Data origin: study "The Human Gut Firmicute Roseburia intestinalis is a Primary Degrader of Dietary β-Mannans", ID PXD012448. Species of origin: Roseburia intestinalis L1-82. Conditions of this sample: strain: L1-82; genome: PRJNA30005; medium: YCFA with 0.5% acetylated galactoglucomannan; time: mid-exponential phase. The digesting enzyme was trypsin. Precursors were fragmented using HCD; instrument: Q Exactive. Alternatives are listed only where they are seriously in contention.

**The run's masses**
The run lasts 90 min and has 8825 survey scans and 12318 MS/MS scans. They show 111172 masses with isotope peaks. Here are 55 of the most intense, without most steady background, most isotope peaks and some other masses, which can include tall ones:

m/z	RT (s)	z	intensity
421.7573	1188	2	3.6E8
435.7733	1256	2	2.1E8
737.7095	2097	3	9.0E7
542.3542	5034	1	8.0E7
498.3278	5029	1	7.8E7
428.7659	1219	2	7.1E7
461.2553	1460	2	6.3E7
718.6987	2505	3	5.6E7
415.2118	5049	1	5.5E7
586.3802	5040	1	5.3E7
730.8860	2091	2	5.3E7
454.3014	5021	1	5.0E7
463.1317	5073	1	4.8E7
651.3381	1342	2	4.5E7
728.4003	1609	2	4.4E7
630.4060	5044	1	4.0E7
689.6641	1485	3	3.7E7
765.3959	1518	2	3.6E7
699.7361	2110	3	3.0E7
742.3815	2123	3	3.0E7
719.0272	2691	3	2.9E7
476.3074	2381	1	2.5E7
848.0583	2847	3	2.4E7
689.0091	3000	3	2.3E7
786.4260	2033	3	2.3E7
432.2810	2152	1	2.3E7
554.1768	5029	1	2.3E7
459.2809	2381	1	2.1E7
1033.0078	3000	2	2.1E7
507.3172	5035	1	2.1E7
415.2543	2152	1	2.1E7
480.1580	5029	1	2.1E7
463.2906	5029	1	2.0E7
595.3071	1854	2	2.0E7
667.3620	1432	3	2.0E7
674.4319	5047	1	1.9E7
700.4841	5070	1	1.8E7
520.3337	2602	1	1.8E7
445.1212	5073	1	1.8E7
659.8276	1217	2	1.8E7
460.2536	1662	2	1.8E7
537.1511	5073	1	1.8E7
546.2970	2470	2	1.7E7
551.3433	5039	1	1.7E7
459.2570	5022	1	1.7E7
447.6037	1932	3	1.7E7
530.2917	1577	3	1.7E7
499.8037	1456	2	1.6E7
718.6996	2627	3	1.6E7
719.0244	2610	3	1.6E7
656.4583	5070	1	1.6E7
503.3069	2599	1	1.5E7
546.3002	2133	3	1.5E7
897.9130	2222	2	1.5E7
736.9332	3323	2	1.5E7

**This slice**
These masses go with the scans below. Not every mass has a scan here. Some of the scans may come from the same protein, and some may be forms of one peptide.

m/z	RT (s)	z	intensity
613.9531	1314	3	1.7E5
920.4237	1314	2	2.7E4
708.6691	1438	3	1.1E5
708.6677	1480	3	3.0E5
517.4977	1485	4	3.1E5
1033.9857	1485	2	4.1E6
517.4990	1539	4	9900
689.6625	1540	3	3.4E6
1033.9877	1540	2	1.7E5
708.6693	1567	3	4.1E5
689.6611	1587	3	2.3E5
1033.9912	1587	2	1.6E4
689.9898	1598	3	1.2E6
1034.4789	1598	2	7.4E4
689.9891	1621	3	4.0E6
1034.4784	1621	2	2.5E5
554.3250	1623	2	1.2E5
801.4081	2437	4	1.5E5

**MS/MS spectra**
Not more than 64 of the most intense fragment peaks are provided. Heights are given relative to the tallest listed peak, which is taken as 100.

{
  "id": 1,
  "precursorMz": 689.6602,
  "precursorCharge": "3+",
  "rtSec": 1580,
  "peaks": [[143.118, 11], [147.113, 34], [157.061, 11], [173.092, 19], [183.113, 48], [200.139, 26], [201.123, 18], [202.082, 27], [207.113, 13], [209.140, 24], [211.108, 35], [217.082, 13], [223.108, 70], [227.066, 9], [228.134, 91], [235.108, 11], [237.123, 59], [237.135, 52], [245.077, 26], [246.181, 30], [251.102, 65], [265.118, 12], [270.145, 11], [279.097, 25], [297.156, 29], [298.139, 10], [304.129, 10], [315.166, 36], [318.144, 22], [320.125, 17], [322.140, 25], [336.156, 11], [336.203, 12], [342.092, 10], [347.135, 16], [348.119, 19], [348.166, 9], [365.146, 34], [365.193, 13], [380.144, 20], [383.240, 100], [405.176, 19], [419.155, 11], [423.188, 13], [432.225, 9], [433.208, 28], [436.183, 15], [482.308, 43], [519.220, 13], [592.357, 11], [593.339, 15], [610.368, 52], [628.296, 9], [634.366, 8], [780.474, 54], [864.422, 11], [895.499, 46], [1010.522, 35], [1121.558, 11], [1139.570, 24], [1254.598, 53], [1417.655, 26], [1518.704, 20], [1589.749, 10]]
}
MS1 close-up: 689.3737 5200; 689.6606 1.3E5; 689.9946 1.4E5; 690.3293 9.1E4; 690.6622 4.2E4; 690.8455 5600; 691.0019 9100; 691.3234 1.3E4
Peptide call: INSYATYDEDDGIQVHVK (99%)
Source protein: Uncharacterized protein (RIL182_01434, C7GGY8)
Annotation:
ion	m/z
y1	147.113
int(AT)	173.092
a2	200.139
int(NS)	202.082
int(YA-CO)	207.113
int(VH-CO)	209.140
b2-NH3	211.108
int(DE-CO)	217.082
int(SY-CO)	223.108
int(DE-H2O)	227.066
b2	228.134
int(YA)	235.108
int(TY-CO)	237.123
int(VH)	237.135
int(DE)	245.077
y2	246.181
int(SY)	251.102
int(TY)	265.118
int(YD)	279.097
b3-H2O	297.156
b3-NH3	298.139
int(SYA-H2O)	304.129
b3	315.166
int(YAT-H2O)	318.144
int(SYA)	322.140
int(YAT)	336.156
int(VHV)	336.203
int(NSY-H2O)	347.135
int(NSY)	365.146
int(QVH)	365.193
int(TYD)	380.144
y3	383.240
int(SYAT)	423.188
int(NSYA)	436.183
y4	482.308
y5-NH3	593.339
y5	610.368
y7	780.474
y8	895.499
y9	1010.522
y10-H2O	1121.558
y10	1139.570
y11	1254.598
y12	1417.655
y13	1518.704
y14	1589.749

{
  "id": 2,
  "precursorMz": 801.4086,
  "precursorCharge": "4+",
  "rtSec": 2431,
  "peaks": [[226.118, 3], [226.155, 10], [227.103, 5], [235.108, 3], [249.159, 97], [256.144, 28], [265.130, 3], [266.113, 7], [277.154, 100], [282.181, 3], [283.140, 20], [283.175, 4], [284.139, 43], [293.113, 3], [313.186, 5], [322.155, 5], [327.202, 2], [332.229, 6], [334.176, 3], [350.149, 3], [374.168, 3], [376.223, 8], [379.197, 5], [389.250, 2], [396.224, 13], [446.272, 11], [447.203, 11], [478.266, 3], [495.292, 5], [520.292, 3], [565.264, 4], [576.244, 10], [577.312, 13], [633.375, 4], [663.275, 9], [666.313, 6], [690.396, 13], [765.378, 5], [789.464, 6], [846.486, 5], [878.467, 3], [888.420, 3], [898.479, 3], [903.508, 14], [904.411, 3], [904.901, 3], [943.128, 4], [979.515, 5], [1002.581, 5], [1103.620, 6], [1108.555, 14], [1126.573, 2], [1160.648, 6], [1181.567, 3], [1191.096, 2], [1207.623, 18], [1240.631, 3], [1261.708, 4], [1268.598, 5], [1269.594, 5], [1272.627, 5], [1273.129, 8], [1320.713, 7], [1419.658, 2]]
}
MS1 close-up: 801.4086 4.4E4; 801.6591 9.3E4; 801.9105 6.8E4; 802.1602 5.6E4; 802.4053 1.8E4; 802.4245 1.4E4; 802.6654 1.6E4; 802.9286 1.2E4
Peptide call: LYVPWYESPKPEFTGM[Oxidation]TGTVNVLMNK[Carbamidomethyl]K (65%) or LYVPWYESPKPEFTGM[Oxidation]TGTVNVLMNKK[Carbamidomethyl] (5%)
Source protein: Uncharacterized protein (RIL182_01434, C7GGY8), if the peptide is right
Annotation under the best match:
ion	m/z
int(PK)	226.155
int(PE)	227.103
a2	249.159
int(PW-CO)	256.144
b2	277.154
int(PW)	284.139
int(YE)	293.113
int(SPK)	313.186
int(WY-CO)	322.155
int(NVL)	327.202
y2	332.229
int(WY)	350.149
int(PEF)	374.168
b3	376.223
y3	446.272
int(PWY)	447.203
int(PWYE)	576.244
y4	577.312
int(PWYES)	663.275
y5	690.396
y6	789.464
y7	903.508
y24+++	943.128
y8	1002.581
y9	1103.620
y20++	1126.573
y10	1160.648
y21++	1191.096
y22-CH4SO++	1240.631
y22++	1272.627
y22++ 13C	1273.129

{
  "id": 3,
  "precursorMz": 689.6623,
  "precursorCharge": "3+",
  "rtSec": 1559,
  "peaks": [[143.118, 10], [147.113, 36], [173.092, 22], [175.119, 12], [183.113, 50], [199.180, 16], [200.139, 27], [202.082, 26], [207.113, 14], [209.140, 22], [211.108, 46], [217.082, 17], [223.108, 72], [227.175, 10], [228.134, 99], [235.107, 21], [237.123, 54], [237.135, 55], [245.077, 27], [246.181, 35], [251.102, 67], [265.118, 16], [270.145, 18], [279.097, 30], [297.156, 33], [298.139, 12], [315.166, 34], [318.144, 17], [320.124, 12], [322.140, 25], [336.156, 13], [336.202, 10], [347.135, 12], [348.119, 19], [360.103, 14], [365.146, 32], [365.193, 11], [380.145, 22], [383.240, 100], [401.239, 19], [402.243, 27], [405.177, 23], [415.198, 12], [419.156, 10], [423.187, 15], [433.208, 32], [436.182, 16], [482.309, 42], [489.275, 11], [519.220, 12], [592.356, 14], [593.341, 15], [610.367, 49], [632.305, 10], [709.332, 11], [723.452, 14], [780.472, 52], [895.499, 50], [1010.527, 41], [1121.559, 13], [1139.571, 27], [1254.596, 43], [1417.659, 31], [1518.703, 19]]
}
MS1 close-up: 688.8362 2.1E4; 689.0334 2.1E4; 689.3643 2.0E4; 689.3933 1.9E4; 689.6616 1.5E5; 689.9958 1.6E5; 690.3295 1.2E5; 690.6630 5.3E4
Same precursor as scan 1 and at about the same time. Shared peaks include scan 1's y5, y7, y8, y9, y10, y11, y12 and y13.
Peptide call: INSYATYDEDDGIQVHVK (99%)
Source protein: Uncharacterized protein (RIL182_01434, C7GGY8)
Annotation:
ion	m/z
y1	147.113
int(AT)	173.092
a2	200.139
int(NS)	202.082
int(YA-CO)	207.113
int(VH-CO)	209.140
b2-NH3	211.108
int(DE-CO)	217.082
int(SY-CO)	223.108
b2	228.134
int(YA)	235.107
int(TY-CO)	237.123
int(VH)	237.135
int(DE)	245.077
y2	246.181
int(SY)	251.102
int(TY)	265.118
int(YD)	279.097
b3-H2O	297.156
b3-NH3	298.139
b3	315.166
int(YAT-H2O)	318.144
int(SYA)	322.140
int(YAT)	336.156
int(VHV)	336.202
int(NSY-H2O)	347.135
int(DED)	360.103
int(NSY)	365.146
int(QVH)	365.193
int(TYD)	380.145
y3	383.240
int(SYAT)	423.187
int(NSYA)	436.182
y4	482.309
y5-NH3	593.341
y5	610.367
b6-H2O	632.305
y12++	709.332
y6	723.452
y7	780.472
y8	895.499
y9	1010.527
y10-H2O	1121.559
y10	1139.571
y11	1254.596
y12	1417.659
y13	1518.703

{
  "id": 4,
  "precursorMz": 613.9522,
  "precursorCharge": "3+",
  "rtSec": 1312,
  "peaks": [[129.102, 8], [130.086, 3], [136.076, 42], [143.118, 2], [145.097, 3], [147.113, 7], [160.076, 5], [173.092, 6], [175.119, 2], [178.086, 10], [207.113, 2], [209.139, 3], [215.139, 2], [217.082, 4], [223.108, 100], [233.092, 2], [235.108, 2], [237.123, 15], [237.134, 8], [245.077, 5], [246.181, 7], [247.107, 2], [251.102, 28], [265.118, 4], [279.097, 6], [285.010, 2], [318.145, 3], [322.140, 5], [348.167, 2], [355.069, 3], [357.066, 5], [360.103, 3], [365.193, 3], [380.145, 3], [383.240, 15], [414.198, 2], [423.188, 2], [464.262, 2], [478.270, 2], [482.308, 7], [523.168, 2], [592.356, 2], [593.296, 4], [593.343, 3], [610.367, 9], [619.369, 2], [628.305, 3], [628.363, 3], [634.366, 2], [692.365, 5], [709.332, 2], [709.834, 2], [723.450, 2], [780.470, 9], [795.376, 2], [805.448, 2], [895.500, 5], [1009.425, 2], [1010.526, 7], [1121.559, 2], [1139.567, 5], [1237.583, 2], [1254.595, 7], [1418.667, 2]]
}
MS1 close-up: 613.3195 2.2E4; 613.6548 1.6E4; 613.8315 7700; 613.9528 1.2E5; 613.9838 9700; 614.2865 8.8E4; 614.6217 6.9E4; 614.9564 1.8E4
Compared with scan 1, the neutral mass is about 227.12 Da lighter. Shared peaks include that scan's y3, y4, y5, y7, y8, y9, y10 and y11.
Peptide call: SYATYDEDDGIQVHVK (99%)
Source protein: Uncharacterized protein (RIL182_01434, C7GGY8)
Annotation:
ion	m/z
y1-H2O	129.102
y1-NH3	130.086
imm. Y	136.076
int(AT-CO)	145.097
y1	147.113
int(AT)	173.092
int(YA-CO)	207.113
int(VH-CO)	209.139
int(DE-CO)	217.082
a2	223.108
b2-H2O	233.092
int(YA)	235.108
int(TY-CO)	237.123
int(VH)	237.134
int(DE)	245.077
y2	246.181
int(TY-H2O)	247.107
b2	251.102
int(TY)	265.118
int(YD)	279.097
b3	322.140
int(DED)	360.103
int(QVH)	365.193
int(TYD)	380.145
y3	383.240
int(DGIQ)	414.198
b4	423.188
int(QVHV)	464.262
y4	482.308
int(YDED)	523.168
y5-NH3	593.343
y5	610.367
y12++	709.332
y12++ 13C	709.834
y6	723.450
y7	780.470
y14++	795.376
y8	895.500
y9	1010.526
y10-H2O	1121.559
y10	1139.567
y11	1254.595

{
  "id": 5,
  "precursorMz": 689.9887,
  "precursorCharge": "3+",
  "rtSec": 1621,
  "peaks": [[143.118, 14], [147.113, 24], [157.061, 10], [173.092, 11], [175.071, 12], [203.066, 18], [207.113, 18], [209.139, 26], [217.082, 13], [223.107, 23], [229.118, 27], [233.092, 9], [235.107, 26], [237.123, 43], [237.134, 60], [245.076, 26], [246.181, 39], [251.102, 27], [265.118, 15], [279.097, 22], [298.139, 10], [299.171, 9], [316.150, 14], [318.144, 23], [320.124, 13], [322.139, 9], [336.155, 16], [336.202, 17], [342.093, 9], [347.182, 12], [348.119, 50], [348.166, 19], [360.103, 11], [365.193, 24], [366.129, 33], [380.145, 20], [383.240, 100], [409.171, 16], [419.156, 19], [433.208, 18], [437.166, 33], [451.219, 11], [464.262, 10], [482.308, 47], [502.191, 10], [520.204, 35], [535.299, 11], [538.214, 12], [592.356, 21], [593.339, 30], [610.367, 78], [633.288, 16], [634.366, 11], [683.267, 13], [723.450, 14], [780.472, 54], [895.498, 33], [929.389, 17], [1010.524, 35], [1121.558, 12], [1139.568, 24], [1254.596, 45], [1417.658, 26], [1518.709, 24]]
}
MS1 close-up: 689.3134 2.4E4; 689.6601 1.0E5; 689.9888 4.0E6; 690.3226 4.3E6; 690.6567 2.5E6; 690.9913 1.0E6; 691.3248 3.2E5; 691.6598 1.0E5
Relative to scan 3, this peptide measures about 0.98 Da heavier. The peaks in common include scan 3's y6, y7, y8, y9, y10, y11, y12 and y13. Shifted by that mass: that scan's b2 to 229.118, b3 to 316.150.
Peptide call: IN[Deamidated]SYATYDEDDGIQVHVK (98%)
Source protein: Uncharacterized protein (RIL182_01434, C7GGY8)
Annotation:
ion	m/z
y1	147.113
int(AT)	173.092
int(N[Deamidated]S-CO)	175.071
int(N[Deamidated]S)	203.066
int(YA-CO)	207.113
int(VH-CO)	209.139
int(DE-CO)	217.082
int(SY-CO)	223.107
b2	229.118
int(SY-H2O)	233.092
int(YA)	235.107
int(TY-CO)	237.123
int(VH)	237.134
int(DE)	245.076
y2	246.181
int(SY)	251.102
int(TY)	265.118
int(YD)	279.097
b3-H2O	298.139
int(GIQ)	299.171
b3	316.150
int(YAT-H2O)	318.144
int(SYA)	322.139
int(YAT)	336.155
int(VHV)	336.202
int(DED-H2O)	342.093
int(N[Deamidated]SY-H2O)	348.119
int(DED)	360.103
int(QVH)	365.193
int(N[Deamidated]SY)	366.129
int(TYD)	380.145
y3	383.240
int(N[Deamidated]SYA)	437.166
int(QVHV)	464.262
y4	482.308
y5-NH3	593.339
y5	610.367
b6-H2O	633.288
y6	723.450
y7	780.472
y8	895.498
b8	929.389
y9	1010.524
y10-H2O	1121.558
y10	1139.568
y11	1254.596
y12	1417.658
y13	1518.709

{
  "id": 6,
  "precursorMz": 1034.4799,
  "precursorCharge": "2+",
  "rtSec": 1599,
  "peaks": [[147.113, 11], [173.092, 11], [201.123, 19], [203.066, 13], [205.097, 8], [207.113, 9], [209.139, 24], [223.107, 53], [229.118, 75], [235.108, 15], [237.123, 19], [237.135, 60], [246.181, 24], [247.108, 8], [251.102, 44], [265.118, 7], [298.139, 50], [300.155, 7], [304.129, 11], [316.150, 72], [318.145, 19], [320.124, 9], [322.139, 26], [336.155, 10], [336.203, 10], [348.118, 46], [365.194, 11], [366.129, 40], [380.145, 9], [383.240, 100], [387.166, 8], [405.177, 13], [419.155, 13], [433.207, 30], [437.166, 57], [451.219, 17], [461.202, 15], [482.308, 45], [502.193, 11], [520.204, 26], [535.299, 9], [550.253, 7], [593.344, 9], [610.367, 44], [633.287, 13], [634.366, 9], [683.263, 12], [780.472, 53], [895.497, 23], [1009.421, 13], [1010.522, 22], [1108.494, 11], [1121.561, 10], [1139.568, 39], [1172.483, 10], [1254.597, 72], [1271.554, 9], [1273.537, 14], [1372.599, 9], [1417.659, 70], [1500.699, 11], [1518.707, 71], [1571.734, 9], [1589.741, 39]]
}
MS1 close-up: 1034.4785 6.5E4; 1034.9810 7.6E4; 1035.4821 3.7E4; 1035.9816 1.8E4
The same neutral mass as scan 5, in a different charge state and at about the same time. The peaks in common include scan 5's y5, y7, y8, y9, y10, y11, y12 and y13.
Peptide call: IN[Deamidated]SYATYDEDDGIQVHVK (95%)
Source protein: Uncharacterized protein (RIL182_01434, C7GGY8)
Annotation:
ion	m/z
y1	147.113
int(AT)	173.092
a2	201.123
int(N[Deamidated]S)	203.066
int(YA-CO)	207.113
int(VH-CO)	209.139
int(SY-CO)	223.107
b2	229.118
int(YA)	235.108
int(TY-CO)	237.123
int(VH)	237.135
y2	246.181
int(TY-H2O)	247.108
int(SY)	251.102
int(TY)	265.118
b3-H2O	298.139
int(SYA-H2O)	304.129
b3	316.150
int(YAT-H2O)	318.145
int(SYA)	322.139
int(YAT)	336.155
int(VHV)	336.203
int(N[Deamidated]SY-H2O)	348.118
int(QVH)	365.194
int(N[Deamidated]SY)	366.129
int(TYD)	380.145
y3	383.240
int(N[Deamidated]SYA)	437.166
b4-H2O	461.202
y4	482.308
b5	550.253
y5-NH3	593.344
y5	610.367
b6-H2O	633.287
y7	780.472
y8	895.497
y9	1010.522
y10-H2O	1121.561
y10	1139.568
y11	1254.597
y12	1417.659
y13-H2O	1500.699
y13	1518.707
y14-H2O	1571.734
y14	1589.741

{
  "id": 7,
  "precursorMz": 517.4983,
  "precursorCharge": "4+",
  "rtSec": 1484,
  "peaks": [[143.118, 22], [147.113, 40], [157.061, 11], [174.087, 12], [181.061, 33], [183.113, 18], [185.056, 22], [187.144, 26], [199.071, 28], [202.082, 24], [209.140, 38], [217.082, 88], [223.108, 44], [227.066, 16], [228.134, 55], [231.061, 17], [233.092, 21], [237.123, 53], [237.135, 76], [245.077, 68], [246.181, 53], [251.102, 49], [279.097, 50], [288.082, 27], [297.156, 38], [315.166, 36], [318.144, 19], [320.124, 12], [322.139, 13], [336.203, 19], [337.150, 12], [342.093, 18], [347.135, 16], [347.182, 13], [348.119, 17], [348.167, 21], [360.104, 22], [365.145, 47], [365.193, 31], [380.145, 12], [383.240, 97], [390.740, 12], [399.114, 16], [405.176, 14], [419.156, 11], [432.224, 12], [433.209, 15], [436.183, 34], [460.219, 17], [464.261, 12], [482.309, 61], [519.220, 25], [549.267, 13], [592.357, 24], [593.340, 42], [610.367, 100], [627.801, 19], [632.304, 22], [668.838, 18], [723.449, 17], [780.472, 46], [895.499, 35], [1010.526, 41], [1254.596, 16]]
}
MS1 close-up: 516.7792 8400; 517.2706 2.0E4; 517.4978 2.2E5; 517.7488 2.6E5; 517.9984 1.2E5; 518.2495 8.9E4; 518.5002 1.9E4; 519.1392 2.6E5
The same neutral mass as scan 3, in a different charge state. The peaks in common include scan 3's y3, y4, y5, y6, y7, y8, y9 and y11.
Peptide call: INSYATYDEDDGIQVHVK (99%)
Source protein: Uncharacterized protein (RIL182_01434, C7GGY8)
Annotation:
ion	m/z
y1	147.113
b2	228.134
y2	246.181
int(DDG)	288.082
b3-H2O	297.156
b3	315.166
int(SYA)	322.139
int(VHV)	336.203
int(DED-H2O)	342.093
int(NSY-H2O)	347.135
int(DED)	360.104
int(NSY)	365.145
int(QVH)	365.193
int(TYD)	380.145
y3	383.240
y7++	390.740
int(NSYA)	436.183
b4-H2O	460.219
int(QVHV)	464.261
y4	482.309
b5	549.267
y5-NH3	593.340
y5	610.367
y11++	627.801
b6-H2O	632.304
y6	723.449
y7	780.472
y8	895.499
y9	1010.526
y11	1254.596

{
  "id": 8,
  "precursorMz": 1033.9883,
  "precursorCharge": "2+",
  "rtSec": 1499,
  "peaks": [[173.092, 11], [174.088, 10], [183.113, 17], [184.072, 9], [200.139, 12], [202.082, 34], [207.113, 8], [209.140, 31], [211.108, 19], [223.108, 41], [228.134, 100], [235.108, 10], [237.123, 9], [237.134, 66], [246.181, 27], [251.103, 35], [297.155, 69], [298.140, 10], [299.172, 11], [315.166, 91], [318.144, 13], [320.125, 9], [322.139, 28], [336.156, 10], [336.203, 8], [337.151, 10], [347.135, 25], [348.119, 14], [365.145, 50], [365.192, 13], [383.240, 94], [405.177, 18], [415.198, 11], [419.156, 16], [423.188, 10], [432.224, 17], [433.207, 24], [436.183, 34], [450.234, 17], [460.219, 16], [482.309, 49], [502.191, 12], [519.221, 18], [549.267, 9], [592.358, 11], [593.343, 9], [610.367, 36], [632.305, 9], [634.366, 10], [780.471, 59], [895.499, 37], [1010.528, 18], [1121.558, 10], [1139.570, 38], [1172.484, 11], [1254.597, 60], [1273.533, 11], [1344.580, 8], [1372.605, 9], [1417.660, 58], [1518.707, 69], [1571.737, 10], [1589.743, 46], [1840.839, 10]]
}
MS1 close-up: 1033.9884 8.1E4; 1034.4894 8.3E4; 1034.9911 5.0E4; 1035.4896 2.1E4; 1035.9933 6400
The same neutral mass as scan 7, at another charge and at about the same time. Recurring here: that scan's y2, y3, y4, y5, y7, y8, y9 and y11.
Peptide call: INSYATYDEDDGIQVHVK (99%)
Source protein: Uncharacterized protein (RIL182_01434, C7GGY8)
Annotation:
ion	m/z
int(AT)	173.092
int(NS-CO)	174.088
int(NS-H2O)	184.072
a2	200.139
int(NS)	202.082
int(YA-CO)	207.113
int(VH-CO)	209.140
b2-NH3	211.108
int(SY-CO)	223.108
b2	228.134
int(YA)	235.108
int(VH)	237.134
y2	246.181
int(SY)	251.103
b3-H2O	297.155
b3-NH3	298.140
int(GIQ)	299.172
b3	315.166
int(YAT-H2O)	318.144
int(SYA)	322.139
int(YAT)	336.156
int(VHV)	336.203
int(NSY-H2O)	347.135
int(NSY)	365.145
int(QVH)	365.192
y3	383.240
int(SYAT)	423.188
int(NSYA)	436.183
b4-H2O	460.219
y4	482.309
b5	549.267
y5-NH3	593.343
y5	610.367
b6-H2O	632.305
y7	780.471
y8	895.499
y9	1010.528
y10-H2O	1121.558
y10	1139.570
b10	1172.484
y11	1254.597
y12	1417.660
y13	1518.707
y14-H2O	1571.737
y14	1589.743

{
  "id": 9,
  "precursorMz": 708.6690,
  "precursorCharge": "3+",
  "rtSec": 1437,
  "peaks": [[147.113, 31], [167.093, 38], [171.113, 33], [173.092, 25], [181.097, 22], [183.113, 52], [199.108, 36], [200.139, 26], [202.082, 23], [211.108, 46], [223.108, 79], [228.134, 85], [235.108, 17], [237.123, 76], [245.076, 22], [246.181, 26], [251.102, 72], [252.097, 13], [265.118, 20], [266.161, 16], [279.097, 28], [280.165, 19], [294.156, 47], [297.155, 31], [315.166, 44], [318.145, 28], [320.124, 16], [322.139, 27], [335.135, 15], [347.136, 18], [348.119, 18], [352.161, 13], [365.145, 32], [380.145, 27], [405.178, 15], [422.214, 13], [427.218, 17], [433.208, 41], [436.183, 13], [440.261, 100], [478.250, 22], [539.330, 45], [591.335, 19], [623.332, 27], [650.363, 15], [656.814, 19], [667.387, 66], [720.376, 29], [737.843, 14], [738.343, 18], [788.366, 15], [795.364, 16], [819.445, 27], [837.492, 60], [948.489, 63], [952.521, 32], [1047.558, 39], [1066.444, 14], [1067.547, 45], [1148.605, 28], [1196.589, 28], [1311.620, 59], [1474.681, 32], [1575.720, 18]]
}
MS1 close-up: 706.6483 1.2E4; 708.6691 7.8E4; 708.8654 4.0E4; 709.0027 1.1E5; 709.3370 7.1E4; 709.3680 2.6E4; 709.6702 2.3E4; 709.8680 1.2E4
Against scan 3, this peptide measures about 57.02 Da heavier. The peaks in common include that scan's b2, b3, y1 and y2. Moved by the same mass: scan 3's y3 to 440.261, y4 to 539.330, y5 to 667.387, y7 to 837.492, y8 to 952.521.
Peptide call: INSYATYDEDDGIQVH[Carbamidomethyl]VK (90%)
Source protein: Uncharacterized protein (RIL182_01434, C7GGY8)
Annotation:
ion	m/z
y1	147.113
int(GI)	171.113
int(AT)	173.092
a2	200.139
int(NS)	202.082
b2-NH3	211.108
int(SY-CO)	223.108
b2	228.134
int(YA)	235.108
int(TY-CO)	237.123
int(DE)	245.076
y2	246.181
int(SY)	251.102
int(TY)	265.118
int(VH[Carbamidomethyl]-CO)	266.161
int(YD)	279.097
int(VH[Carbamidomethyl])	294.156
b3-H2O	297.155
b3	315.166
int(SYA)	322.139
int(NSY-H2O)	347.136
int(NSY)	365.145
int(TYD)	380.145
int(QVH[Carbamidomethyl])	422.214
int(NSYA)	436.183
y3	440.261
y4	539.330
y5-NH3	650.363
y5	667.387
y12++	737.843
y12++ 13C	738.343
y13++	788.366
b7-H2O	795.364
y7	837.492
y8	952.521
y9	1067.547
y10	1196.589
y11	1311.620
y12	1474.681
y13	1575.720

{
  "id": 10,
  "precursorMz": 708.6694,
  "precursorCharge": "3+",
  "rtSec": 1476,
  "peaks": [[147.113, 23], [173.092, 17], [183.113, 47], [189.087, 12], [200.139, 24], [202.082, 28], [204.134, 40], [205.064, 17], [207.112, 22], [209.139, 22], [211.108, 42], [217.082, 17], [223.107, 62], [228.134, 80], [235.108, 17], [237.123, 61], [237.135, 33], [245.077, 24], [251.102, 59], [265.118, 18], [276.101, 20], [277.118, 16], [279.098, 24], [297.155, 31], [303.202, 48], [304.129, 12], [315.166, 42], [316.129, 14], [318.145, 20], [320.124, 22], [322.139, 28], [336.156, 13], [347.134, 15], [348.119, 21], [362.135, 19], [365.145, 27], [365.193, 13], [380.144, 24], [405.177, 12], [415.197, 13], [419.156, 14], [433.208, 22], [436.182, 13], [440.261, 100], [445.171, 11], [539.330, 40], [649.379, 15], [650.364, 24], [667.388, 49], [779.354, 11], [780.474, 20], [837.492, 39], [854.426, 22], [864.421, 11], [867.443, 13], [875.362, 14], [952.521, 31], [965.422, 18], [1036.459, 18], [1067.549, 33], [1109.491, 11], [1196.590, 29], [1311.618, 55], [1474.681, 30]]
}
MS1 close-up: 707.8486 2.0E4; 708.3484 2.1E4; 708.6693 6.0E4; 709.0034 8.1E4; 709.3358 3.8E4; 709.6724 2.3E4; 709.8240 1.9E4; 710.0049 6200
The same precursor as scan 9. A modification may sit on another residue here, which would move the fragments between the two sites. The peaks in common include that scan's y4, y5, y7, y8, y9, y10, y11 and y12.
Peptide call: INSYATYDEDDGIQVHVK[Carbamidomethyl] (65%) or INSYATYDEDDGIQVH[Carbamidomethyl]VK (5%)
Source protein: Uncharacterized protein (RIL182_01434, C7GGY8), if the peptide is right
Annotation under the best match:
ion	m/z
int(AT)	173.092
a2	200.139
int(NS)	202.082
y1	204.134
int(YA-CO)	207.112
int(VH-CO)	209.139
b2-NH3	211.108
int(DE-CO)	217.082
int(SY-CO)	223.107
b2	228.134
int(YA)	235.108
int(TY-CO)	237.123
int(VH)	237.135
int(DE)	245.077
int(SY)	251.102
int(TY)	265.118
int(YD)	279.098
b3-H2O	297.155
y2	303.202
int(SYA-H2O)	304.129
b3	315.166
int(YAT-H2O)	318.145
int(SYA)	322.139
int(YAT)	336.156
int(NSY-H2O)	347.134
int(TYD-H2O)	362.135
int(NSY)	365.145
int(QVH)	365.193
int(TYD)	380.144
int(NSYA)	436.182
y3	440.261
y4	539.330
y5-NH3	650.364
y5	667.388
y6	780.474
y7	837.492
y8	952.521
y9	1067.549
y10	1196.590
y11	1311.618
y12	1474.681

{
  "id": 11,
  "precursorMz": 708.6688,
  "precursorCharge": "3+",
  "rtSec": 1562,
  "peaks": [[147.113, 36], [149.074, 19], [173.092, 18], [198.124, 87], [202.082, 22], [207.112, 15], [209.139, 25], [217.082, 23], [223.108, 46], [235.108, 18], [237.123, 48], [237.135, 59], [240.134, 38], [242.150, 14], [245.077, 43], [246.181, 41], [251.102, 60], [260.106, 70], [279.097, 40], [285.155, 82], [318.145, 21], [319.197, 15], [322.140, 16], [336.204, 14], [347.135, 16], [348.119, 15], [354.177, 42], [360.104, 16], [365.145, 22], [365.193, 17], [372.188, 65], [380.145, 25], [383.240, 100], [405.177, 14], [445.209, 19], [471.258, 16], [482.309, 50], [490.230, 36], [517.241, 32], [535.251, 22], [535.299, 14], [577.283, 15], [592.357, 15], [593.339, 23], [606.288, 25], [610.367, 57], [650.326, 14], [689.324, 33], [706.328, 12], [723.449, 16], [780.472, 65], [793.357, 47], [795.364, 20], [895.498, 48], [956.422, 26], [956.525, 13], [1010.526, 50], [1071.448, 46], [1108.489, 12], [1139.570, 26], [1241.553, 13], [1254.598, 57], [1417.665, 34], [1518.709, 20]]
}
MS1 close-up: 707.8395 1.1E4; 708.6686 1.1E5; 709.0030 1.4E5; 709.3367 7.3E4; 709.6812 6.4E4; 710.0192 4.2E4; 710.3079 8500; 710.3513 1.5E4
Relative to scan 3, this peptide measures about 57.02 Da heavier. Recurring here: that scan's y6, y7, y8, y9, y10, y11, y12 and y13. Shifted by that mass: that scan's b2 to 285.155, b3 to 372.188.
Peptide call: [Carbamidomethyl]-INSYATYDEDDGIQVHVK (75%)
Source protein: Uncharacterized protein (RIL182_01434, C7GGY8), if the peptide is right
Annotation:
ion	m/z
y1	147.113
int(AT)	173.092
int(NS)	202.082
int(YA-CO)	207.112
int(VH-CO)	209.139
int(DE-CO)	217.082
int(SY-CO)	223.108
int(YA)	235.108
int(VH)	237.135
int(IQ)	242.150
int(DE)	245.077
y2	246.181
int(SY)	251.102
int(YD)	279.097
b2	285.155
int(SYA)	322.140
int(VHV)	336.204
int(NSY-H2O)	347.135
b3-H2O	354.177
int(DED)	360.104
int(NSY)	365.145
int(QVH)	365.193
b3	372.188
int(TYD)	380.145
y3	383.240
y4	482.309
b4-H2O	517.241
b4	535.251
y5-NH3	593.339
b5	606.288
y5	610.367
b6-H2O	689.324
y6	723.449
y7	780.472
y8	895.498
y9	1010.526
y10	1139.570
y11	1254.598
y12	1417.665
y13	1518.709

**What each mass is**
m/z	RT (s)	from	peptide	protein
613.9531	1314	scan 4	SYATYDEDDGIQVHVK	Uncharacterized protein (C7GGY8)
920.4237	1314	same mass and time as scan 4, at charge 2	SYATYDEDDGIQVHVK	Uncharacterized protein (C7GGY8)
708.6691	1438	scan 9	INSYATYDEDDGIQVH[Carbamidomethyl]VK	Uncharacterized protein (C7GGY8)
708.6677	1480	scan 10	INSYATYDEDDGIQVHVK[Carbamidomethyl] (uncertain)	Uncharacterized protein (C7GGY8), if the peptide is right
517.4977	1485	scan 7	INSYATYDEDDGIQVHVK	Uncharacterized protein (C7GGY8)
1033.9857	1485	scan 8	INSYATYDEDDGIQVHVK	Uncharacterized protein (C7GGY8)
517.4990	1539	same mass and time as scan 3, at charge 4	INSYATYDEDDGIQVHVK	Uncharacterized protein (C7GGY8)
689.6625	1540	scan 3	INSYATYDEDDGIQVHVK	Uncharacterized protein (C7GGY8)
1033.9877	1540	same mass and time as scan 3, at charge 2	INSYATYDEDDGIQVHVK	Uncharacterized protein (C7GGY8)
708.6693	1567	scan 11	[Carbamidomethyl]-INSYATYDEDDGIQVHVK (uncertain)	Uncharacterized protein (C7GGY8), if the peptide is right
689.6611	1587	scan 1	INSYATYDEDDGIQVHVK	Uncharacterized protein (C7GGY8)
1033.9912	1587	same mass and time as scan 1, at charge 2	INSYATYDEDDGIQVHVK	Uncharacterized protein (C7GGY8)
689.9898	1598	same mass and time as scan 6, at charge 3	IN[Deamidated]SYATYDEDDGIQVHVK	Uncharacterized protein (C7GGY8)
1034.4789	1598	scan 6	IN[Deamidated]SYATYDEDDGIQVHVK	Uncharacterized protein (C7GGY8)
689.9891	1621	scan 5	IN[Deamidated]SYATYDEDDGIQVHVK	Uncharacterized protein (C7GGY8)
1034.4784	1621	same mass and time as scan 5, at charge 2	IN[Deamidated]SYATYDEDDGIQVHVK	Uncharacterized protein (C7GGY8)
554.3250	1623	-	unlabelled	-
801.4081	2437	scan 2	LYVPWYESPKPEFTGM[Oxidation]TGTVNVLMNK[Carbamidomethyl]K (uncertain)	Uncharacterized protein (C7GGY8), if the peptide is right

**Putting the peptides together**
- Scans 1, 3, 4, 5, 6, 7, 8 and 9: 2 peptides of Uncharacterized protein (RIL182_01434, C7GGY8). These scans cover residues 70-87 of its 175 residues. Scans 2, 10 and 11 may belong here too.